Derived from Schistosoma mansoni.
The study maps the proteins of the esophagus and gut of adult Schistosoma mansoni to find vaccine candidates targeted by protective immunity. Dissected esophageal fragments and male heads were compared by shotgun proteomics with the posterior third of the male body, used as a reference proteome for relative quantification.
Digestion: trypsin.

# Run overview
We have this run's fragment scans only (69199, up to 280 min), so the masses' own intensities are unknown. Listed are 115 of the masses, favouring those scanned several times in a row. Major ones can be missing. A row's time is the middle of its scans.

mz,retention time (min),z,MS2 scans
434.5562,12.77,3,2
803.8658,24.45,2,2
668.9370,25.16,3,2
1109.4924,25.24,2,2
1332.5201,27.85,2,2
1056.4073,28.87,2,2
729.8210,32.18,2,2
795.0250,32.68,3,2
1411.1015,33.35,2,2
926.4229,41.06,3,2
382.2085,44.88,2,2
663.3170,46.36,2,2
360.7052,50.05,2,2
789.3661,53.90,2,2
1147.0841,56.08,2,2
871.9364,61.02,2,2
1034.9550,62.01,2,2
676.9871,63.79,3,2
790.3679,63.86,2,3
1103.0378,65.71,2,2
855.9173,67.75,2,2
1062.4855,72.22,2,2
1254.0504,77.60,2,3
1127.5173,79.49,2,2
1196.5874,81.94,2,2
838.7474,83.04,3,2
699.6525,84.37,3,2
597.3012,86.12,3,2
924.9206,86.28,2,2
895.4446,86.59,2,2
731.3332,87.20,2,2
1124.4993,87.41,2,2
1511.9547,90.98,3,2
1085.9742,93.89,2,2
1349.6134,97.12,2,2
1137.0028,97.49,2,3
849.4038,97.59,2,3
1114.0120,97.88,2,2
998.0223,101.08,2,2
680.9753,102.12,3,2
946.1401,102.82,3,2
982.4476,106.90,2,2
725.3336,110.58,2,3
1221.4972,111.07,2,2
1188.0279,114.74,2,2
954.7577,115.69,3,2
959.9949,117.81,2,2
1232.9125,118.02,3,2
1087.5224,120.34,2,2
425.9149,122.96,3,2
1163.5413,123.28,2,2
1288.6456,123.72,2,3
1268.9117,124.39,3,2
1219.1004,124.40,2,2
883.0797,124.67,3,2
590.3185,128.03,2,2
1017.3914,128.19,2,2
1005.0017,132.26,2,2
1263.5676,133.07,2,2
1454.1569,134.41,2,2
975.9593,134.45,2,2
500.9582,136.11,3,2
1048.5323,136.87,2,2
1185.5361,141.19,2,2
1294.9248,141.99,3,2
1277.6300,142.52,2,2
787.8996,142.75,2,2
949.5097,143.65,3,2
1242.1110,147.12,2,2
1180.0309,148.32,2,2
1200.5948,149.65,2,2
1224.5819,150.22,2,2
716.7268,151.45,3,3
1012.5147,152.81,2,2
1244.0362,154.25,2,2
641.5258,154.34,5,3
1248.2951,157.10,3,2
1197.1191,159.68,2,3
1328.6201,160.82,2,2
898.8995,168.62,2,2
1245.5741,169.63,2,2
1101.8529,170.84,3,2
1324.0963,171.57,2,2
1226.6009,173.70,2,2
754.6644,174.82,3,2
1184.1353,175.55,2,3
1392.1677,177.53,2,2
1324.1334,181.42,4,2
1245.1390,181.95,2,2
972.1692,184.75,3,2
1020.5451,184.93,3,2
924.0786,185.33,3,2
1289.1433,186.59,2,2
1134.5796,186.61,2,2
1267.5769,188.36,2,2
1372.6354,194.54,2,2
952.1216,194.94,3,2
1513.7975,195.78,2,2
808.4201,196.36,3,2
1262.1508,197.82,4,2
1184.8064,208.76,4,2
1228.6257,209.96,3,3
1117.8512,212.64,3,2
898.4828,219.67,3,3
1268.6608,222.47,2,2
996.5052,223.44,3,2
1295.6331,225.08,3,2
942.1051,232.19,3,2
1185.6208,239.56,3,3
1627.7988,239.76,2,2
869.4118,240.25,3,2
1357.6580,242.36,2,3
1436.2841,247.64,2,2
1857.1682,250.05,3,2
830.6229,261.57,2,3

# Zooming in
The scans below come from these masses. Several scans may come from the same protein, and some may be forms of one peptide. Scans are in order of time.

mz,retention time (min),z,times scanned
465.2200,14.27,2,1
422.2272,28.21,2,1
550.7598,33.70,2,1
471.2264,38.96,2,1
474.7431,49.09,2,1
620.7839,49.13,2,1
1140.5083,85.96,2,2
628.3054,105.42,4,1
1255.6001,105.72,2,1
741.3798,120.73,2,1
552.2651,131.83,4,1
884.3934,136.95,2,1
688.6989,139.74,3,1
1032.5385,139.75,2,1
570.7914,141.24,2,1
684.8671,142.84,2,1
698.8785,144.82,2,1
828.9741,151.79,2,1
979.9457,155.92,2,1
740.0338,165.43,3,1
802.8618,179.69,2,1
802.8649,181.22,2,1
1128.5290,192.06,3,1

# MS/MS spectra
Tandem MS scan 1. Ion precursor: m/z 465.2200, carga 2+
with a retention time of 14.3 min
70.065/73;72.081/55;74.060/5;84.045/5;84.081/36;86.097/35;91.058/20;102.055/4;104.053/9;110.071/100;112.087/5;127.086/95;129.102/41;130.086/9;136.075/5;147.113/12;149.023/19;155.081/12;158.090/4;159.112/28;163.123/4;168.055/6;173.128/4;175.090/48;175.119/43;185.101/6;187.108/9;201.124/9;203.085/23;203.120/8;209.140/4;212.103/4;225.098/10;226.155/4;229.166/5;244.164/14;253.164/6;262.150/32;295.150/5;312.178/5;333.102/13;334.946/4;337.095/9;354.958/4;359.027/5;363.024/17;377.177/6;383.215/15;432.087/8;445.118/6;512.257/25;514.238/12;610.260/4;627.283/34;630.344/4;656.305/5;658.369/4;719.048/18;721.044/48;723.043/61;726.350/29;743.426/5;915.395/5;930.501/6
Interpretation: AMVDEAHR picked at isotope +1 - 0.99
Annotation: 72.08: imm. V, 84.05: imm. E-H2O, 102.06: imm. E, 104.05: imm. M, 110.07: imm. H, 112.09: imm. R-NH3, 158.09: y1-NH3+, 175.09: a2+, 175.12: y1+, 203.09: b2+, 295.15: y2-NH3+, 312.18: y2+, 383.22: y3+, 512.26: y4+, 610.26: y5-NH3+, 627.28: y5+, 726.35: y6+

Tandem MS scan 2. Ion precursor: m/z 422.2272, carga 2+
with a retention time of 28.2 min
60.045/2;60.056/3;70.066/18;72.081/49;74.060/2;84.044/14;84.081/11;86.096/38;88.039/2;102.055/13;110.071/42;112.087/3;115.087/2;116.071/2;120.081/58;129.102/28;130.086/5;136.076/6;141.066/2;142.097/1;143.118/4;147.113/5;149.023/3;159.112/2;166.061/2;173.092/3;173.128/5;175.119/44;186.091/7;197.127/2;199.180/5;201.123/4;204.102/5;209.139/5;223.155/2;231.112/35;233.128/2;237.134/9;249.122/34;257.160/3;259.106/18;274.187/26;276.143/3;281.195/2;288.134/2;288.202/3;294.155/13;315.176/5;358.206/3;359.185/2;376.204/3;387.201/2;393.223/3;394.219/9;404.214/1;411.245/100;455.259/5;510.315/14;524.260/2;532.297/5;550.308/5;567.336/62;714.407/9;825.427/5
Interpretation: EFGVHVR - 0.99
Annotation: 72.08: imm. V, 84.04: imm. E-H2O, 102.06: a1+, 110.07: imm. H, 112.09: imm. R-NH3, 120.08: imm. F, 175.12: y1+, 209.14: internal VH-CO, 237.13: internal VH, 249.12: a2+, 257.16: y2-NH3+, 259.11: b2-H2O+, 274.19: y2+, 294.16: internal GVH, 393.22: internal GVHV, 394.22: y3-NH3+, 411.25: y3+, 510.32: y4+, 550.31: y5-NH3+, 567.34: y5+, 714.41: y6+

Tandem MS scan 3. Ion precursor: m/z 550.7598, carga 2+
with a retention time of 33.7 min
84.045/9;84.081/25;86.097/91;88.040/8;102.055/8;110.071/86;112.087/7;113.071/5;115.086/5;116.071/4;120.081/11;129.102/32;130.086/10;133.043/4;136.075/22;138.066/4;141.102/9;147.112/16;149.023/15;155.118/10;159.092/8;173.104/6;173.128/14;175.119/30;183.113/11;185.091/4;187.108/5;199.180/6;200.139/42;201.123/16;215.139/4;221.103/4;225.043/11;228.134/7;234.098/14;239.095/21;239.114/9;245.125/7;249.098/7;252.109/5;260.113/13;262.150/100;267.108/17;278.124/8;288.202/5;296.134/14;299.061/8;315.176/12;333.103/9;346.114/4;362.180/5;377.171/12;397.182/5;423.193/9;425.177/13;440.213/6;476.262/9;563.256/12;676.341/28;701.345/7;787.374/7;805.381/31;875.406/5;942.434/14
Interpretation: GTHELWDSR - 0.99
Annotation: 84.05: imm. E-H2O, 86.10: imm. L/I, 88.04: imm. D, 102.06: imm. E, 110.07: imm. H, 112.09: imm. R-NH3, 159.09: imm. W, 175.12: y1+, 221.10: internal TH-H2O, 239.11: internal TH, 245.13: y2-NH3+, 249.10: internal HE-H2O, 262.15: y2+, 267.11: internal HE, 278.12: b3-H2O+, 296.13: b3+, 397.18: a4+, 425.18: b4+, 563.26: y4+, 676.34: y5+, 787.37: y6-H2O+, 805.38: y6+, 942.43: y7+

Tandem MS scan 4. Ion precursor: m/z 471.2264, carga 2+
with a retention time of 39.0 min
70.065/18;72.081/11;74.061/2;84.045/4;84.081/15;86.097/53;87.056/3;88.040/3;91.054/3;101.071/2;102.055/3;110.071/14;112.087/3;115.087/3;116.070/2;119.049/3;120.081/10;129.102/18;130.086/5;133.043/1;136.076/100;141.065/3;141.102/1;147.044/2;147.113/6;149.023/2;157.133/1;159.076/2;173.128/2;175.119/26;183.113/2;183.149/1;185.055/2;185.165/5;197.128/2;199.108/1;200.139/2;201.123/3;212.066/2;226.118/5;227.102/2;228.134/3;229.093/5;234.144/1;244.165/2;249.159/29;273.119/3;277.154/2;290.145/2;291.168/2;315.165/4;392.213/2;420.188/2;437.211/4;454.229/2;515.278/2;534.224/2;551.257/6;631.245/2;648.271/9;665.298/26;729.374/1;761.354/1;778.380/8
Interpretation: YLNNFDR - 0.99
Annotation: 86.10: imm. L/I, 87.06: imm. N, 88.04: imm. D, 112.09: imm. R-NH3, 120.08: imm. F, 136.08: imm. Y, 175.12: y1+, 200.14: internal LN-CO, 228.13: internal LN, 229.09: internal NN, 249.16: a2+, 273.12: y2-NH3+, 277.15: b2+, 290.15: y2+, 420.19: y3-NH3+, 437.21: y3+, 534.22: y4-NH3+, 551.26: y4+, 648.27: y5-NH3+, 665.30: y5+, 761.35: y6-NH3+, 778.38: y6+

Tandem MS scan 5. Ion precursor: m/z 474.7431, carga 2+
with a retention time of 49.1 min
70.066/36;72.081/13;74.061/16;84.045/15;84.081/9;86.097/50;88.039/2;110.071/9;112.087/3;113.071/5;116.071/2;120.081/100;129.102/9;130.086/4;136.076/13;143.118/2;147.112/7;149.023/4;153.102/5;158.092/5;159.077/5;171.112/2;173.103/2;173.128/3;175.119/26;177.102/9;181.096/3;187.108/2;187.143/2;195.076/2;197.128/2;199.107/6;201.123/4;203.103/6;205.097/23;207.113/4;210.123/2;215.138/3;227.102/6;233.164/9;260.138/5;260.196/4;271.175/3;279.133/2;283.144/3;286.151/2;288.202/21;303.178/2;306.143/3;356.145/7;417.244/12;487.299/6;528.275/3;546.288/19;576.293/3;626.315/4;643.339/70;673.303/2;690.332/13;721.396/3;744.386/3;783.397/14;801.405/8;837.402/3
Interpretation: FGTPEELR - 0.99
Annotation: 70.07: imm. P, 74.06: imm. T, 84.05: imm. E-H2O, 86.10: imm. L/I, 112.09: imm. R-NH3, 120.08: imm. F, 158.09: y1-NH3+, 159.08: internal GT, 171.11: internal TP-CO, 175.12: y1+, 177.10: a2+, 181.10: internal TP-H2O, 199.11: internal TP, 205.10: b2+, 227.10: internal PE, 271.18: y2-NH3+, 288.20: y2+, 306.14: b3+, 356.15: internal PEE, 417.24: y3+, 528.28: y4-H2O+, 546.29: y4+, 626.32: y5-NH3+, 643.34: y5+, 744.39: y6+, 783.40: y7-H2O+, 801.41: y7+

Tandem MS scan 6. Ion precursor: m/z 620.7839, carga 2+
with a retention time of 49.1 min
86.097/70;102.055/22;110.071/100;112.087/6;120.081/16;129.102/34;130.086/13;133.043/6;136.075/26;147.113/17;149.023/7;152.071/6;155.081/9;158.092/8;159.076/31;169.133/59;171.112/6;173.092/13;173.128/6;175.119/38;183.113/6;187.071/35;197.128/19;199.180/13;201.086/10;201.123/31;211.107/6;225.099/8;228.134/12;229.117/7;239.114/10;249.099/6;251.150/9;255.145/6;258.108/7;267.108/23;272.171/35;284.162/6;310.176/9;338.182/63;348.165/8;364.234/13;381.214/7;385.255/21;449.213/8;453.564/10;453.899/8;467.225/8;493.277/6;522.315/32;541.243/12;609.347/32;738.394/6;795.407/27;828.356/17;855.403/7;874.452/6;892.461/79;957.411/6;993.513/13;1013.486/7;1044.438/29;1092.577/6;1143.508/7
Interpretation: PVSEGGGGFDYR - 0.99
Annotation: 102.06: imm. E, 112.09: imm. R-NH3, 120.08: imm. F, 136.08: imm. Y, 158.09: y1-NH3+, 169.13: a2+, 175.12: y1+, 197.13: b2+, 284.16: b3+, 338.18: y2+, 828.36: y8+, 957.41: y9+, 1044.44: y10+, 1143.51: y11+

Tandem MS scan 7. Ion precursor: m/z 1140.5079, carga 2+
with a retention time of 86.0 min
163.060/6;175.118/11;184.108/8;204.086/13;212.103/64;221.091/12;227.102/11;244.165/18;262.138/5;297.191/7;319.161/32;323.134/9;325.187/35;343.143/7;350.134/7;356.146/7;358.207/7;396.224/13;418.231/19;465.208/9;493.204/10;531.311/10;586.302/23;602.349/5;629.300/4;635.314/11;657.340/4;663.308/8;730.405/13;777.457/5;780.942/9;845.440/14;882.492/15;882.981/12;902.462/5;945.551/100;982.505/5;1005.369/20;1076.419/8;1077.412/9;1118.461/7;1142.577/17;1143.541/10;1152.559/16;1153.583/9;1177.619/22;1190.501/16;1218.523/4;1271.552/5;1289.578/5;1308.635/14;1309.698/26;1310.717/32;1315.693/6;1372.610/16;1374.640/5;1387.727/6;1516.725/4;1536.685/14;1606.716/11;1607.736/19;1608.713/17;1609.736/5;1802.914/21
Interpretation: YGEPNIAYTEC[Carbamidomethyl]HDQALVGDK - 0.90
Annotation: 221.09: b2+, 262.14: y2+, 319.16: y3+, 350.13: b3+, 418.23: y4+, 531.31: y5+, 602.35: y6+, 730.41: y7+, 845.44: y8+, 982.51: y9+, 1271.55: y11+, 1372.61: y12+, 1606.72: y14+

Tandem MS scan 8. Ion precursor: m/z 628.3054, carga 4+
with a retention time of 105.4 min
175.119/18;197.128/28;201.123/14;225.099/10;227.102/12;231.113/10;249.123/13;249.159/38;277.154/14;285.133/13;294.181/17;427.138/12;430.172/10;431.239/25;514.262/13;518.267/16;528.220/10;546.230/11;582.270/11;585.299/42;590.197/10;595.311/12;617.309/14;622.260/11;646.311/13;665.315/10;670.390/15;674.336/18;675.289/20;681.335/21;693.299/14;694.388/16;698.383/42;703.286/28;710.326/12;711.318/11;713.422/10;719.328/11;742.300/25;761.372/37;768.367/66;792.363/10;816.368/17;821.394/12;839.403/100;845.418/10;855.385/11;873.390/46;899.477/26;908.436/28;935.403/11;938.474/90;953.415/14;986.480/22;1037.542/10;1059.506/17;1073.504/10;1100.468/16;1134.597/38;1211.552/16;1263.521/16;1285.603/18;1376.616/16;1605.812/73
Interpretation: IYEC[Carbamidomethyl]HIGISSSEPVVASYSHFK - 0.99
Annotation: 197.13: internal PV, 201.12: internal IS, 225.10: internal SH, 227.10: internal EP, 249.16: a2+, 277.15: b2+, 285.13: internal HF, 294.18: y2+, 427.14: internal EC[Carbamidomethyl]H, 431.24: y3+, 518.27: y4+, 675.29: a5+, 681.34: y5+, 703.29: b5+, 768.37: y6+, 816.37: b6+, 821.39: y7-H2O+, 839.40: y7+, 855.39: b7-H2O+, 873.39: b7+, 938.47: y8+, 986.48: b8+, 1037.54: y9+, 1073.50: b9+, 1134.60: y10+, 1376.62: b12+

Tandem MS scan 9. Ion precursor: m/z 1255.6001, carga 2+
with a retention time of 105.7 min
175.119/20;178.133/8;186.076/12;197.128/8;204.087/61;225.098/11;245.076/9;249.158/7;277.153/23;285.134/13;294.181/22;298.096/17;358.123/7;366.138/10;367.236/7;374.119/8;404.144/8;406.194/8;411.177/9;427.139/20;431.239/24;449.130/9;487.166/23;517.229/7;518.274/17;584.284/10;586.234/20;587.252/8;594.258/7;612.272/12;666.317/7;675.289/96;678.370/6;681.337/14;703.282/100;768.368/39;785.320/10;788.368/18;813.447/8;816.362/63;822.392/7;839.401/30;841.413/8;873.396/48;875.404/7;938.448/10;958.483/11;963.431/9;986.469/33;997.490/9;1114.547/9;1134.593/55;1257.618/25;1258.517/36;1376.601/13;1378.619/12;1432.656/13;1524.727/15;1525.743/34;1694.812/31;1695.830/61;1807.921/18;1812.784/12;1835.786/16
The same neutral mass as scan 8, at another charge and at about the same time. Recurring here: that scan's b12+, y2+, y3+, y4+, y5+, y6+, y7+ and y10+.
Interpretation: IYEC[Carbamidomethyl]HIGISSSEPVVASYSHFK - 0.99
Annotation: 197.13: internal PV, 225.10: internal SH, 249.16: a2+, 277.15: b2+, 285.13: internal HF, 294.18: y2+, 298.10: internal C[Carbamidomethyl]H, 406.19: b3+, 411.18: internal C[Carbamidomethyl]HI, 427.14: internal EC[Carbamidomethyl]H, 431.24: y3+, 518.27: y4+, 675.29: a5+, 681.34: y5+, 703.28: b5+, 768.37: y6+, 788.37: a6+, 816.36: b6+, 822.39: y7-NH3+, 839.40: y7+, 873.40: b7+, 958.48: a8+, 986.47: b8+, 1134.59: y10+, 1376.60: b12+, 1524.73: y14+, 1694.81: y16+, 1807.92: y17+

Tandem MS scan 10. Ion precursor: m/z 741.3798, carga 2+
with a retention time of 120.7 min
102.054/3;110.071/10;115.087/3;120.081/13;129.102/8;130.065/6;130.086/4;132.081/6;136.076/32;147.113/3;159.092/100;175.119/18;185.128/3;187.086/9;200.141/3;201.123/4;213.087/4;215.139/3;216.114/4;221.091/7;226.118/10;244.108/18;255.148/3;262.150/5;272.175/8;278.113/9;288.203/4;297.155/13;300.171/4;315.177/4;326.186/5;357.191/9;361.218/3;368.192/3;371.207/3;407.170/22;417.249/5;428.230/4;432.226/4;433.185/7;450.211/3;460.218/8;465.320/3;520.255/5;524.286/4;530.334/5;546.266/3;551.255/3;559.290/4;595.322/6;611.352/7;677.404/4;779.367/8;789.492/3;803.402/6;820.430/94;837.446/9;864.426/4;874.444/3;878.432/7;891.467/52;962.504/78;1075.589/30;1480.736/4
Interpretation: YGWLAAPQAYVSR - 0.99
Annotation: 136.08: imm. Y, 159.09: imm. W, 175.12: y1+, 185.13: internal LA, 216.11: internal GW-CO, 221.09: b2+, 226.12: internal PQ, 244.11: internal GW, 262.15: y2+, 272.18: internal WL-CO, 297.16: internal APQ, 300.17: internal WL, 357.19: internal GWL, 361.22: y3+, 368.19: internal AAPQ, 371.21: internal WLA, 407.17: b3+, 428.23: internal GWLA, 460.22: internal PQAY, 520.26: b4+, 524.29: y4+, 559.29: internal PQAYV, 595.32: y5+, 803.40: y7-NH3+, 820.43: y7+, 874.44: y8-NH3+, 891.47: y8+, 962.50: y9+, 1075.59: y10+

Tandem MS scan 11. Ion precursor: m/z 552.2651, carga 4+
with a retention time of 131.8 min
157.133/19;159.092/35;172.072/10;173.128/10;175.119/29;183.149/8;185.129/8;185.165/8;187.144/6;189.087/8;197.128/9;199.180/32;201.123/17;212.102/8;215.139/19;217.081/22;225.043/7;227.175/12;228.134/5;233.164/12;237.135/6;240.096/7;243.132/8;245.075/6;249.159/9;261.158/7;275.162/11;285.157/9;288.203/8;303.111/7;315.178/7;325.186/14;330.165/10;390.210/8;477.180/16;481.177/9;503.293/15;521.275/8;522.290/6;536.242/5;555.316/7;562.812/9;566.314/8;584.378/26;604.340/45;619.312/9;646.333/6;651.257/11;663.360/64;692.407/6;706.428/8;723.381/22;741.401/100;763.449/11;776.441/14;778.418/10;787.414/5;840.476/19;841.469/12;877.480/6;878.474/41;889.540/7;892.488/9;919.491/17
Interpretation: YKDEDWNMGNLVHTLTNR - 0.99
Annotation: 159.09: imm. W, 175.12: y1+, 285.16: internal GNL, 303.11: internal NMG, 390.21: y3+, 503.29: y4+, 536.24: b4+, 562.81: y10++, 604.34: y5+, 651.26: b5+, 723.38: y6-H2O+, 741.40: y6+, 840.48: y7+

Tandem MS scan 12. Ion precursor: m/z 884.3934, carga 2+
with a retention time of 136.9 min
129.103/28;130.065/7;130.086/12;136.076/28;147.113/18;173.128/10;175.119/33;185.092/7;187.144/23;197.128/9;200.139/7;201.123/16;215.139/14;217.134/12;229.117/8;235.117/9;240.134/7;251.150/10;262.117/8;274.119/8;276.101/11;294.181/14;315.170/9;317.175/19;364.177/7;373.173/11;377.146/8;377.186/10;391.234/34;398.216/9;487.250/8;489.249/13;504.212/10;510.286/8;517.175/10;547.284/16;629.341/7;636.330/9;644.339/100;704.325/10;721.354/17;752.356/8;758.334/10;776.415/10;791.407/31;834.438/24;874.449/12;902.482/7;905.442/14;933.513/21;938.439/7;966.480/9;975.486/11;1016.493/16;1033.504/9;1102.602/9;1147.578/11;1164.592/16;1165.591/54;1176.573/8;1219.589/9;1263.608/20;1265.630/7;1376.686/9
Interpretation: GDFNDWQEFTHPFK - 0.99
Annotation: 129.10: y1-H2O+, 130.09: y1-NH3+, 147.11: y1+, 294.18: y2+, 391.23: y3+, 510.29: y4-H2O+, 629.34: y5+, 776.42: y6+, 1016.49: y8-NH3+, 1033.50: y8+, 1219.59: y9+

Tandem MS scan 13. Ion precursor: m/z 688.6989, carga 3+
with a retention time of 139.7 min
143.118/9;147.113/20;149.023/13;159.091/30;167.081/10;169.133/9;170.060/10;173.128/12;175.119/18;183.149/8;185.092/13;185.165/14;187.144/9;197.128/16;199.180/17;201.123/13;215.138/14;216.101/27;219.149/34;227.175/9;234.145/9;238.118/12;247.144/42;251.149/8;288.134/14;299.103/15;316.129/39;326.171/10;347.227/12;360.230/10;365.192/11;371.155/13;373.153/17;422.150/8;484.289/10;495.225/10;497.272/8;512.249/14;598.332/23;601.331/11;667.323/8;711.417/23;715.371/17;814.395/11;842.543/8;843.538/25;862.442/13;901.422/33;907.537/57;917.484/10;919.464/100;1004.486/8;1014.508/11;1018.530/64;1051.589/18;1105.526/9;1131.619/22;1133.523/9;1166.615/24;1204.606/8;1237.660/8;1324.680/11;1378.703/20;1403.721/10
Interpretation: WELTIPSAN[Deamidated]GSPVINHLSK - 0.99
Annotation: 147.11: y1+, 159.09: imm. W, 234.15: y2+, 288.13: a2+, 316.13: b2+, 347.23: y3+, 365.19: internal INH, 371.16: internal PSAN[Deamidated], 484.29: y4+, 512.25: b4-H2O+, 598.33: y5+, 711.42: y6+, 907.54: y8+, 1051.59: y10+, 1166.62: y11+, 1237.66: y12+, 1324.68: y13+, 1403.72: y14-H2O+

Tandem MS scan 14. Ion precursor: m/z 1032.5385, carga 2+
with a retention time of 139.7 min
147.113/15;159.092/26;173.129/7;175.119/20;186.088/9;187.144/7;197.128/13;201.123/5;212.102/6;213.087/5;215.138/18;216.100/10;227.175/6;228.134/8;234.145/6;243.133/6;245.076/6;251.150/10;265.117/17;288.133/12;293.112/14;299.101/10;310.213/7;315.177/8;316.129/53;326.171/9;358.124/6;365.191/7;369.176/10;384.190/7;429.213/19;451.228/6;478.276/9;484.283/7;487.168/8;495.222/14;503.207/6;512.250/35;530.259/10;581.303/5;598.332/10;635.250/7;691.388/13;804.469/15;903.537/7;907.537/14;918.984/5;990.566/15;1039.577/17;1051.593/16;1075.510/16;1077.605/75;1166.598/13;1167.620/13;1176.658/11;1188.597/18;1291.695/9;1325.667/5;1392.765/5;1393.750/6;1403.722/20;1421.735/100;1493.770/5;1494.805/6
Same neutral mass as scan 13, in a different charge state and at about the same time. Shared peaks include scan 13's b2+, y1+, y2+, y4+, y5+, y8+ and y10+.
Interpretation: WELTIPSAN[Deamidated]GSPVINHLSK - 0.90
Annotation: 147.11: y1+, 159.09: imm. W, 173.13: internal LS-CO, 187.14: internal LT-CO, 197.13: internal PV, 201.12: internal LS, 215.14: internal LT, 228.13: internal IN, 234.15: y2+, 243.13: internal EL, 251.15: internal HL, 288.13: a2+, 310.21: internal PVI, 316.13: b2+, 365.19: internal INH, 429.21: b3+, 478.28: internal INHL, 484.28: y4+, 512.25: b4-H2O+, 530.26: b4+, 581.30: y5-NH3+, 598.33: y5+, 907.54: y8+, 1051.59: y10+, 1403.72: y14-H2O+, 1421.74: y14+

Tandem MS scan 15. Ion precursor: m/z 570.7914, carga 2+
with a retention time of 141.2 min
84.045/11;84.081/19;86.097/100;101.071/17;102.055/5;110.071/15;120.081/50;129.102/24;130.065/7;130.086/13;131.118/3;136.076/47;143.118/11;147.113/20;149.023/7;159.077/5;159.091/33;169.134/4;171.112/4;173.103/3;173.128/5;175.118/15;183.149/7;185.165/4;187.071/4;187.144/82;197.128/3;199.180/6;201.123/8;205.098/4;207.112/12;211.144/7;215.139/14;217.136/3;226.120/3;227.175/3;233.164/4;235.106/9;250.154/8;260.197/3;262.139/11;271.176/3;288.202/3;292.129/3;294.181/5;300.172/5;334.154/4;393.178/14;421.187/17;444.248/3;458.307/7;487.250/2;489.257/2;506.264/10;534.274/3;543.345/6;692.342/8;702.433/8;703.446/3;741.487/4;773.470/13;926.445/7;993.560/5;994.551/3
Interpretation: TLSFWLMDK - 0.99
Annotation: 84.08: imm. K-NH3, 86.10: imm. L/I, 120.08: imm. F, 129.10: y1-H2O+, 130.09: y1-NH3+, 147.11: y1+, 159.09: imm. W, 173.13: internal LS-CO, 187.14: a2+, 197.13: b2-H2O+, 201.12: internal LS, 207.11: internal SF-CO, 215.14: b2+, 235.11: internal SF, 262.14: y2+, 300.17: internal WL, 334.15: internal FW, 393.18: y3+, 421.19: internal SFW, 506.26: y4+, 534.27: internal LSFW, 692.34: y5+, 926.45: y7+
Likely interfering peptide: FGYAMLAVLR, 2+, precursor 570.81. Ions: 175.12: y1+, 205.10: b2+, 288.20: y2+, 458.31: y4+, 702.43: y6+, 773.47: y7+, 993.56: y9+

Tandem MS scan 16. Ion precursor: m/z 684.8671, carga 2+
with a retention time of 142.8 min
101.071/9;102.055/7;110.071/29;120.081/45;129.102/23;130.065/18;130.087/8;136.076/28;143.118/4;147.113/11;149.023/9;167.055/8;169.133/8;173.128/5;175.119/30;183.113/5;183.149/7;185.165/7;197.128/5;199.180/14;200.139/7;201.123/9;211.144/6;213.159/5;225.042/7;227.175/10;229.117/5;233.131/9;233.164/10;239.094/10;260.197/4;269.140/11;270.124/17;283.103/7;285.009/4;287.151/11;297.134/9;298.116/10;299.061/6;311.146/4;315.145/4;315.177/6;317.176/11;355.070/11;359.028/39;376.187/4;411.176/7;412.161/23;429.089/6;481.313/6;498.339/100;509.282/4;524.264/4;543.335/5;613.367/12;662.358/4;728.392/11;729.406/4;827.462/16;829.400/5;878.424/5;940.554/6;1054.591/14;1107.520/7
Interpretation: QWNLVDDPLLR - 0.99
Annotation: 101.07: a1+, 175.12: y1+, 287.15: a2+, 297.13: b2-H2O+, 298.12: b2-NH3+, 315.15: b2+, 411.18: b3-H2O+, 412.16: b3-NH3+, 481.31: y4-NH3+, 498.34: y4+, 524.26: b4-H2O+, 613.37: y5+, 728.39: y6+, 827.46: y7+, 940.55: y8+, 1054.59: y9+

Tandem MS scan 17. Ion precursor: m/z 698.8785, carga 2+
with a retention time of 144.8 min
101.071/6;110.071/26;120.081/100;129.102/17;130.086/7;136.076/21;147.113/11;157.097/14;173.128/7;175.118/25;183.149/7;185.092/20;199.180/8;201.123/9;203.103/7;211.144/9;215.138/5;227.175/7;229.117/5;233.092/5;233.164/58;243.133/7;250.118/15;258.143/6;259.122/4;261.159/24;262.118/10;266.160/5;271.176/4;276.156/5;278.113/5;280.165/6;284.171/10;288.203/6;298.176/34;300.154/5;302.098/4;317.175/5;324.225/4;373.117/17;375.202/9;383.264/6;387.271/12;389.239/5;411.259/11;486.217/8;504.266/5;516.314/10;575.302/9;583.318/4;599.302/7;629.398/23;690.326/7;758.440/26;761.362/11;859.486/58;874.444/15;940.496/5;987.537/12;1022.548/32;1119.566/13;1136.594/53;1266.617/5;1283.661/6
Interpretation: LFNYTELEVLR - 0.99
Annotation: 120.08: imm. F, 136.08: imm. Y, 175.12: y1+, 201.12: internal EV-CO, 215.14: internal EL-CO, 229.12: internal EV, 233.16: a2+, 243.13: internal EL, 250.12: internal NY-CO, 261.16: b2+, 262.12: internal FN, 271.18: y2-NH3+, 278.11: internal NY, 288.20: y2+, 375.20: b3+, 387.27: y3+, 516.31: y4+, 629.40: y5+, 758.44: y6+, 859.49: y7+, 1022.55: y8+, 1119.57: y9-NH3+, 1136.59: y9+, 1283.66: y10+
Likely interfering peptide: SPLIILADADIEK, 2+, precursor 699.40. Ions: 147.11: y1+, 185.09: b2+, 276.16: y2+, 298.18: b3+, 389.24: y3+, 411.26: b4+, 504.27: y4+, 575.30: y5+, 690.33: y6+, 761.36: y7+, 874.44: y8+, 987.54: y9+

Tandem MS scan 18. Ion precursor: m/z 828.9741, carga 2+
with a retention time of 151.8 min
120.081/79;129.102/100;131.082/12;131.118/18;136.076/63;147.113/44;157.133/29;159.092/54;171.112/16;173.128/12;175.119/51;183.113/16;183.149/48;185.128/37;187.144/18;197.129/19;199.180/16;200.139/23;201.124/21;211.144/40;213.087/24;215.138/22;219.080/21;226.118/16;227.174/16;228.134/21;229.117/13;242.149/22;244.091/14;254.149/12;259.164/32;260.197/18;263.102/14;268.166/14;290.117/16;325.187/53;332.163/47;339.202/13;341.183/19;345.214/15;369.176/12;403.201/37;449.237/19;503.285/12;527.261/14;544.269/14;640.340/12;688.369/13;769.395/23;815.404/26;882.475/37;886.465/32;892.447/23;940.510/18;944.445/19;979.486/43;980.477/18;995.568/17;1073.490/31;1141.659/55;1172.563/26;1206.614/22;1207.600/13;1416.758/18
Interpretation: LAM[Oxidation]AIPDKWIELLK - 0.90
Annotation: 129.10: y1-H2O+, 147.11: y1+, 157.13: a2+, 159.09: imm. W, 185.13: b2+, 260.20: y2+, 268.17: b3-CH4SO+, 332.16: b3+, 403.20: b4+, 1141.66: y9+
Likely interfering peptide: IQPLNISGFNADQLK, 2+, precursor 829.44. Ions: 242.15: b2+, 339.20: b3+, 503.29: y4+, 892.45: y8+, 979.49: y9+, 1206.61: y11+

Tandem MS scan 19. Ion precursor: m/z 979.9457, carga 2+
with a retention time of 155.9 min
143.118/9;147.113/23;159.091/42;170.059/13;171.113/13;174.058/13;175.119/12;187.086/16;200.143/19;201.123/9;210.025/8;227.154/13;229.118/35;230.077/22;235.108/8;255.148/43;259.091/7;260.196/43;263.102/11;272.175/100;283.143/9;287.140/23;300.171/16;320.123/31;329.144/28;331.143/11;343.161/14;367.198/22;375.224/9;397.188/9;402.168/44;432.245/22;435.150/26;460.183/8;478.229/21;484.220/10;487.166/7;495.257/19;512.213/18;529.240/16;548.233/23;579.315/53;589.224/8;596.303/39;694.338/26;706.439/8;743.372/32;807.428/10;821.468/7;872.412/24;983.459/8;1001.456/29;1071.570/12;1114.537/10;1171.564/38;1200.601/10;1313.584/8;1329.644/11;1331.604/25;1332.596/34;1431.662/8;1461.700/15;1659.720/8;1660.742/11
Interpretation: WINDVC[Carbamidomethyl]GLEEFTQGYK - 0.99
Annotation: 147.11: y1+, 159.09: imm. W, 272.18: a2+, 300.17: b2+, 329.14: internal NDV, 331.14: internal C[Carbamidomethyl]GL, 343.16: internal IND, 367.20: y3+, 397.19: b3-NH3+, 460.18: internal C[Carbamidomethyl]GLE, 478.23: y4-NH3+, 495.26: y4+, 512.21: b4-NH3+, 529.24: b4+, 596.30: y5+, 743.37: y6+, 872.41: y7+, 1001.46: y8+, 1114.54: y9+, 1171.56: y10+, 1313.58: y11-H2O+, 1331.60: y11+, 1332.60: y11+ 13C, 1659.72: y14+

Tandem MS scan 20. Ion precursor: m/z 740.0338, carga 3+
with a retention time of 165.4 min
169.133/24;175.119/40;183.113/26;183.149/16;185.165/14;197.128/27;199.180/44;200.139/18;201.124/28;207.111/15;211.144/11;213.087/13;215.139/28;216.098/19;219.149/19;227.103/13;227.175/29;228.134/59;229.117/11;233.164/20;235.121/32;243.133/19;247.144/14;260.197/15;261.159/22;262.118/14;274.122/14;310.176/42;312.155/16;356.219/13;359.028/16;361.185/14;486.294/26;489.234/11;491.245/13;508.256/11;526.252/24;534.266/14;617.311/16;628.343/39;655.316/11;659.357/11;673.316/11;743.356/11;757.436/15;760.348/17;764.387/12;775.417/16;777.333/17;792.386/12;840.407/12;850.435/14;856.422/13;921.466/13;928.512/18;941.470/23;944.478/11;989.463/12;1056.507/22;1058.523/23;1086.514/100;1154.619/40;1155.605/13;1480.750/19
Interpretation: AGVLFVFNFHPTQSFTDYK - 0.90
Annotation: 200.14: a3+, 228.13: b3+, 310.18: y2+, 361.19: internal VFN, 508.26: internal FVFN, 526.25: y4+, 655.32: y5-H2O+, 673.32: y5+, 760.35: y6+, 764.39: b14-H2O++, 989.46: y8+, 1086.51: y9+

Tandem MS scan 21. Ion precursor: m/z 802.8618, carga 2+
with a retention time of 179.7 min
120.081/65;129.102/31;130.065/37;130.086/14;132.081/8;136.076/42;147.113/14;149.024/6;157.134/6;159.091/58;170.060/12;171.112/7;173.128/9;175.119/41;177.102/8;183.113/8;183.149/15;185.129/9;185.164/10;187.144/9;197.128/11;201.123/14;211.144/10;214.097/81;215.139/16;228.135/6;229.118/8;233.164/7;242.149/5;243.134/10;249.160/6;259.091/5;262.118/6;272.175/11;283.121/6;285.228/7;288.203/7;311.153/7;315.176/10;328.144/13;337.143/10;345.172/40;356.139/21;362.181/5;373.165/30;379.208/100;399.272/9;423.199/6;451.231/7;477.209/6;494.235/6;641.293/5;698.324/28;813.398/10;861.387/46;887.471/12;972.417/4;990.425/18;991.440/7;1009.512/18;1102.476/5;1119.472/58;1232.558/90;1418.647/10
Interpretation: WWIEEYGFDGFR - 0.99
Annotation: 120.08: imm. F, 136.08: imm. Y, 159.09: imm. W, 175.12: y1+, 215.14: internal IE-CO, 243.13: internal IE, 259.09: internal EE, 345.17: a2+, 362.18: y3-NH3+, 373.17: b2+, 379.21: y3+, 477.21: y4-NH3+, 494.24: y4+, 698.32: y6+, 861.39: y7+, 972.42: y8-H2O+, 990.43: y8+, 1119.47: y9+, 1232.56: y10+, 1418.65: y11+

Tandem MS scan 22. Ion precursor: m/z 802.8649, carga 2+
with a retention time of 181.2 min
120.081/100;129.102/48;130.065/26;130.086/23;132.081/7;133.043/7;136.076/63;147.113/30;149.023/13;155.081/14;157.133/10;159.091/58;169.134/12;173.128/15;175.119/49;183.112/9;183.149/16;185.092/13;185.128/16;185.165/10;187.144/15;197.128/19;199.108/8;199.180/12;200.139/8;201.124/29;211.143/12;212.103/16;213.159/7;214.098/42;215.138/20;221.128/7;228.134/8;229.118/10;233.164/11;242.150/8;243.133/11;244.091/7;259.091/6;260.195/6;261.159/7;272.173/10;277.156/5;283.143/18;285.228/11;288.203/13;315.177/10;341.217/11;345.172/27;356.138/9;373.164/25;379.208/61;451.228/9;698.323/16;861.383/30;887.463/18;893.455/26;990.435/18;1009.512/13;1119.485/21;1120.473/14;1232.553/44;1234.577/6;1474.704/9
Same precursor as scan 21, but 2 min later. Recurring here: scan 21's b2+, y1+, y3+, y6+, y7+, y8+, y9+ and y10+.
Interpretation: WWIEEYGFDGFR - 0.99
Annotation: 120.08: imm. F, 136.08: imm. Y, 159.09: imm. W, 175.12: y1+, 215.14: internal IE-CO, 243.13: internal IE, 259.09: internal EE, 345.17: a2+, 373.16: b2+, 379.21: y3+, 698.32: y6+, 861.38: y7+, 990.44: y8+, 1119.49: y9+, 1232.55: y10+

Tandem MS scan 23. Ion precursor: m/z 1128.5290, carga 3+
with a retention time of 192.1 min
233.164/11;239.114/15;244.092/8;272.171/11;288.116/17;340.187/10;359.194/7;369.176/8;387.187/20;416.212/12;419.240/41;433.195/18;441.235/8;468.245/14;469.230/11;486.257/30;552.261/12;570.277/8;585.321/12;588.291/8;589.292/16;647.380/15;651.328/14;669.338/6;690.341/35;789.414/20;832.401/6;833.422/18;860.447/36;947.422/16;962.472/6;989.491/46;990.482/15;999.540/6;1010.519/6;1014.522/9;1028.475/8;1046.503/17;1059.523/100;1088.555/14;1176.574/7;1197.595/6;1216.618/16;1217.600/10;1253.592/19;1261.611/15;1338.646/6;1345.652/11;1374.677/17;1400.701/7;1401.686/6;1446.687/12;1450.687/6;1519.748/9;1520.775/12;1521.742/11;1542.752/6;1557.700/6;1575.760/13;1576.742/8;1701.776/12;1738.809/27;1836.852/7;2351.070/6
Interpretation: FITHTLGGEGYLNFMGN[Deamidated]EFGHPEWLDFPR picked at isotope +1 - 0.70; else FITHTLGGEGYLNFMGNEFGHPEWLDFPR picked at isotope +2 - 0.15; else FITHTLGGEGYLN[Deamidated]FMGNEFGHPEWLDFPR picked at isotope +1 - 0.05
Annotation (best match): 233.16: a2+, 244.09: internal GGE, 272.17: y2+, 419.24: y3+, 832.40: b15-H2O++, 833.42: y6+, 962.47: y7+, 1059.52: y8+, 1176.57: b11+, 1253.59: y10+, 1400.70: y11+, 1701.78: y14+, 1738.81: b16+, 1836.85: b17-NH3+

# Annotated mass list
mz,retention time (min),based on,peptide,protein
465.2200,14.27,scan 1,AMVDEAHR picked at isotope +1,"1,4-alpha-glucan branching enzyme (A0A3Q0KJC9)"
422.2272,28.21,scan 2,EFGVHVR,"1,4-alpha-glucan branching enzyme (A0A3Q0KJC9)"
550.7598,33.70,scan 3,GTHELWDSR,"1,4-alpha-glucan branching enzyme (A0A3Q0KJC9)"
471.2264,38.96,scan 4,YLNNFDR,"1,4-alpha-glucan branching enzyme (A0A3Q0KJC9)"
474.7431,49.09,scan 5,FGTPEELR,"1,4-alpha-glucan branching enzyme (A0A3Q0KJC9)"
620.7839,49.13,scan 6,PVSEGGGGFDYR,"1,4-alpha-glucan branching enzyme (A0A3Q0KJC9)"
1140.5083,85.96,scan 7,YGEPNIAYTEC[Carbamidomethyl]HDQALVGDK,"1,4-alpha-glucan branching enzyme (A0A3Q0KJC9)"
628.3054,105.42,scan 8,IYEC[Carbamidomethyl]HIGISSSEPVVASYSHFK,"1,4-alpha-glucan branching enzyme (A0A3Q0KJC9)"
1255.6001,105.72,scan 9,IYEC[Carbamidomethyl]HIGISSSEPVVASYSHFK,"1,4-alpha-glucan branching enzyme (A0A3Q0KJC9)"
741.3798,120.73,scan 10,YGWLAAPQAYVSR,"1,4-alpha-glucan branching enzyme (A0A3Q0KJC9)"
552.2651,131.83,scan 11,YKDEDWNMGNLVHTLTNR,"1,4-alpha-glucan branching enzyme (A0A3Q0KJC9)"
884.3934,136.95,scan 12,GDFNDWQEFTHPFK,"1,4-alpha-glucan branching enzyme (A0A3Q0KJC9)"
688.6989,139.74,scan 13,WELTIPSAN[Deamidated]GSPVINHLSK,"1,4-alpha-glucan branching enzyme (A0A3Q0KJC9)"
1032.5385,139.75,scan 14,WELTIPSAN[Deamidated]GSPVINHLSK,"1,4-alpha-glucan branching enzyme (A0A3Q0KJC9)"
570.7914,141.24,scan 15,TLSFWLMDK,"1,4-alpha-glucan branching enzyme (A0A3Q0KJC9)"
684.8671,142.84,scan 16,QWNLVDDPLLR,"1,4-alpha-glucan branching enzyme (A0A3Q0KJC9)"
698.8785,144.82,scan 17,LFNYTELEVLR,"1,4-alpha-glucan branching enzyme (A0A3Q0KJC9)"
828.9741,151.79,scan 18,LAM[Oxidation]AIPDKWIELLK,"1,4-alpha-glucan branching enzyme (A0A3Q0KJC9)"
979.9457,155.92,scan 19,WINDVC[Carbamidomethyl]GLEEFTQGYK,"1,4-alpha-glucan branching enzyme (A0A3Q0KJC9)"
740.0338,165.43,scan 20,AGVLFVFNFHPTQSFTDYK,"1,4-alpha-glucan branching enzyme (A0A3Q0KJC9)"
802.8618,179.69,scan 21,WWIEEYGFDGFR,"1,4-alpha-glucan branching enzyme (A0A3Q0KJC9)"
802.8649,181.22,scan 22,WWIEEYGFDGFR,"1,4-alpha-glucan branching enzyme (A0A3Q0KJC9)"
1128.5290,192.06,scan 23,FITHTLGGEGYLNFMGN[Deamidated]EFGHPEWLDFPR picked at isotope +1 (uncertain),"1,4-alpha-glucan branching enzyme (A0A3Q0KJC9)"

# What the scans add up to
- Scans 1, 2, 3, 4, 5, 6, 7, 8, 9, 10, 11, 12, 13, 14, 15, 16, 17, 18, 19, 20, 21, 22 and 23: 20 peptides of 1,4-alpha-glucan branching enzyme (A0A3Q0KJC9). These scans cover residues 46-68, 89-102, 109-127, 185-206, 249-264, 303-322, 330-341, 409-434, 436-453, 455-483, 511-539, 552-562, 565-571, 580-592 and 605-623 of its 684 residues.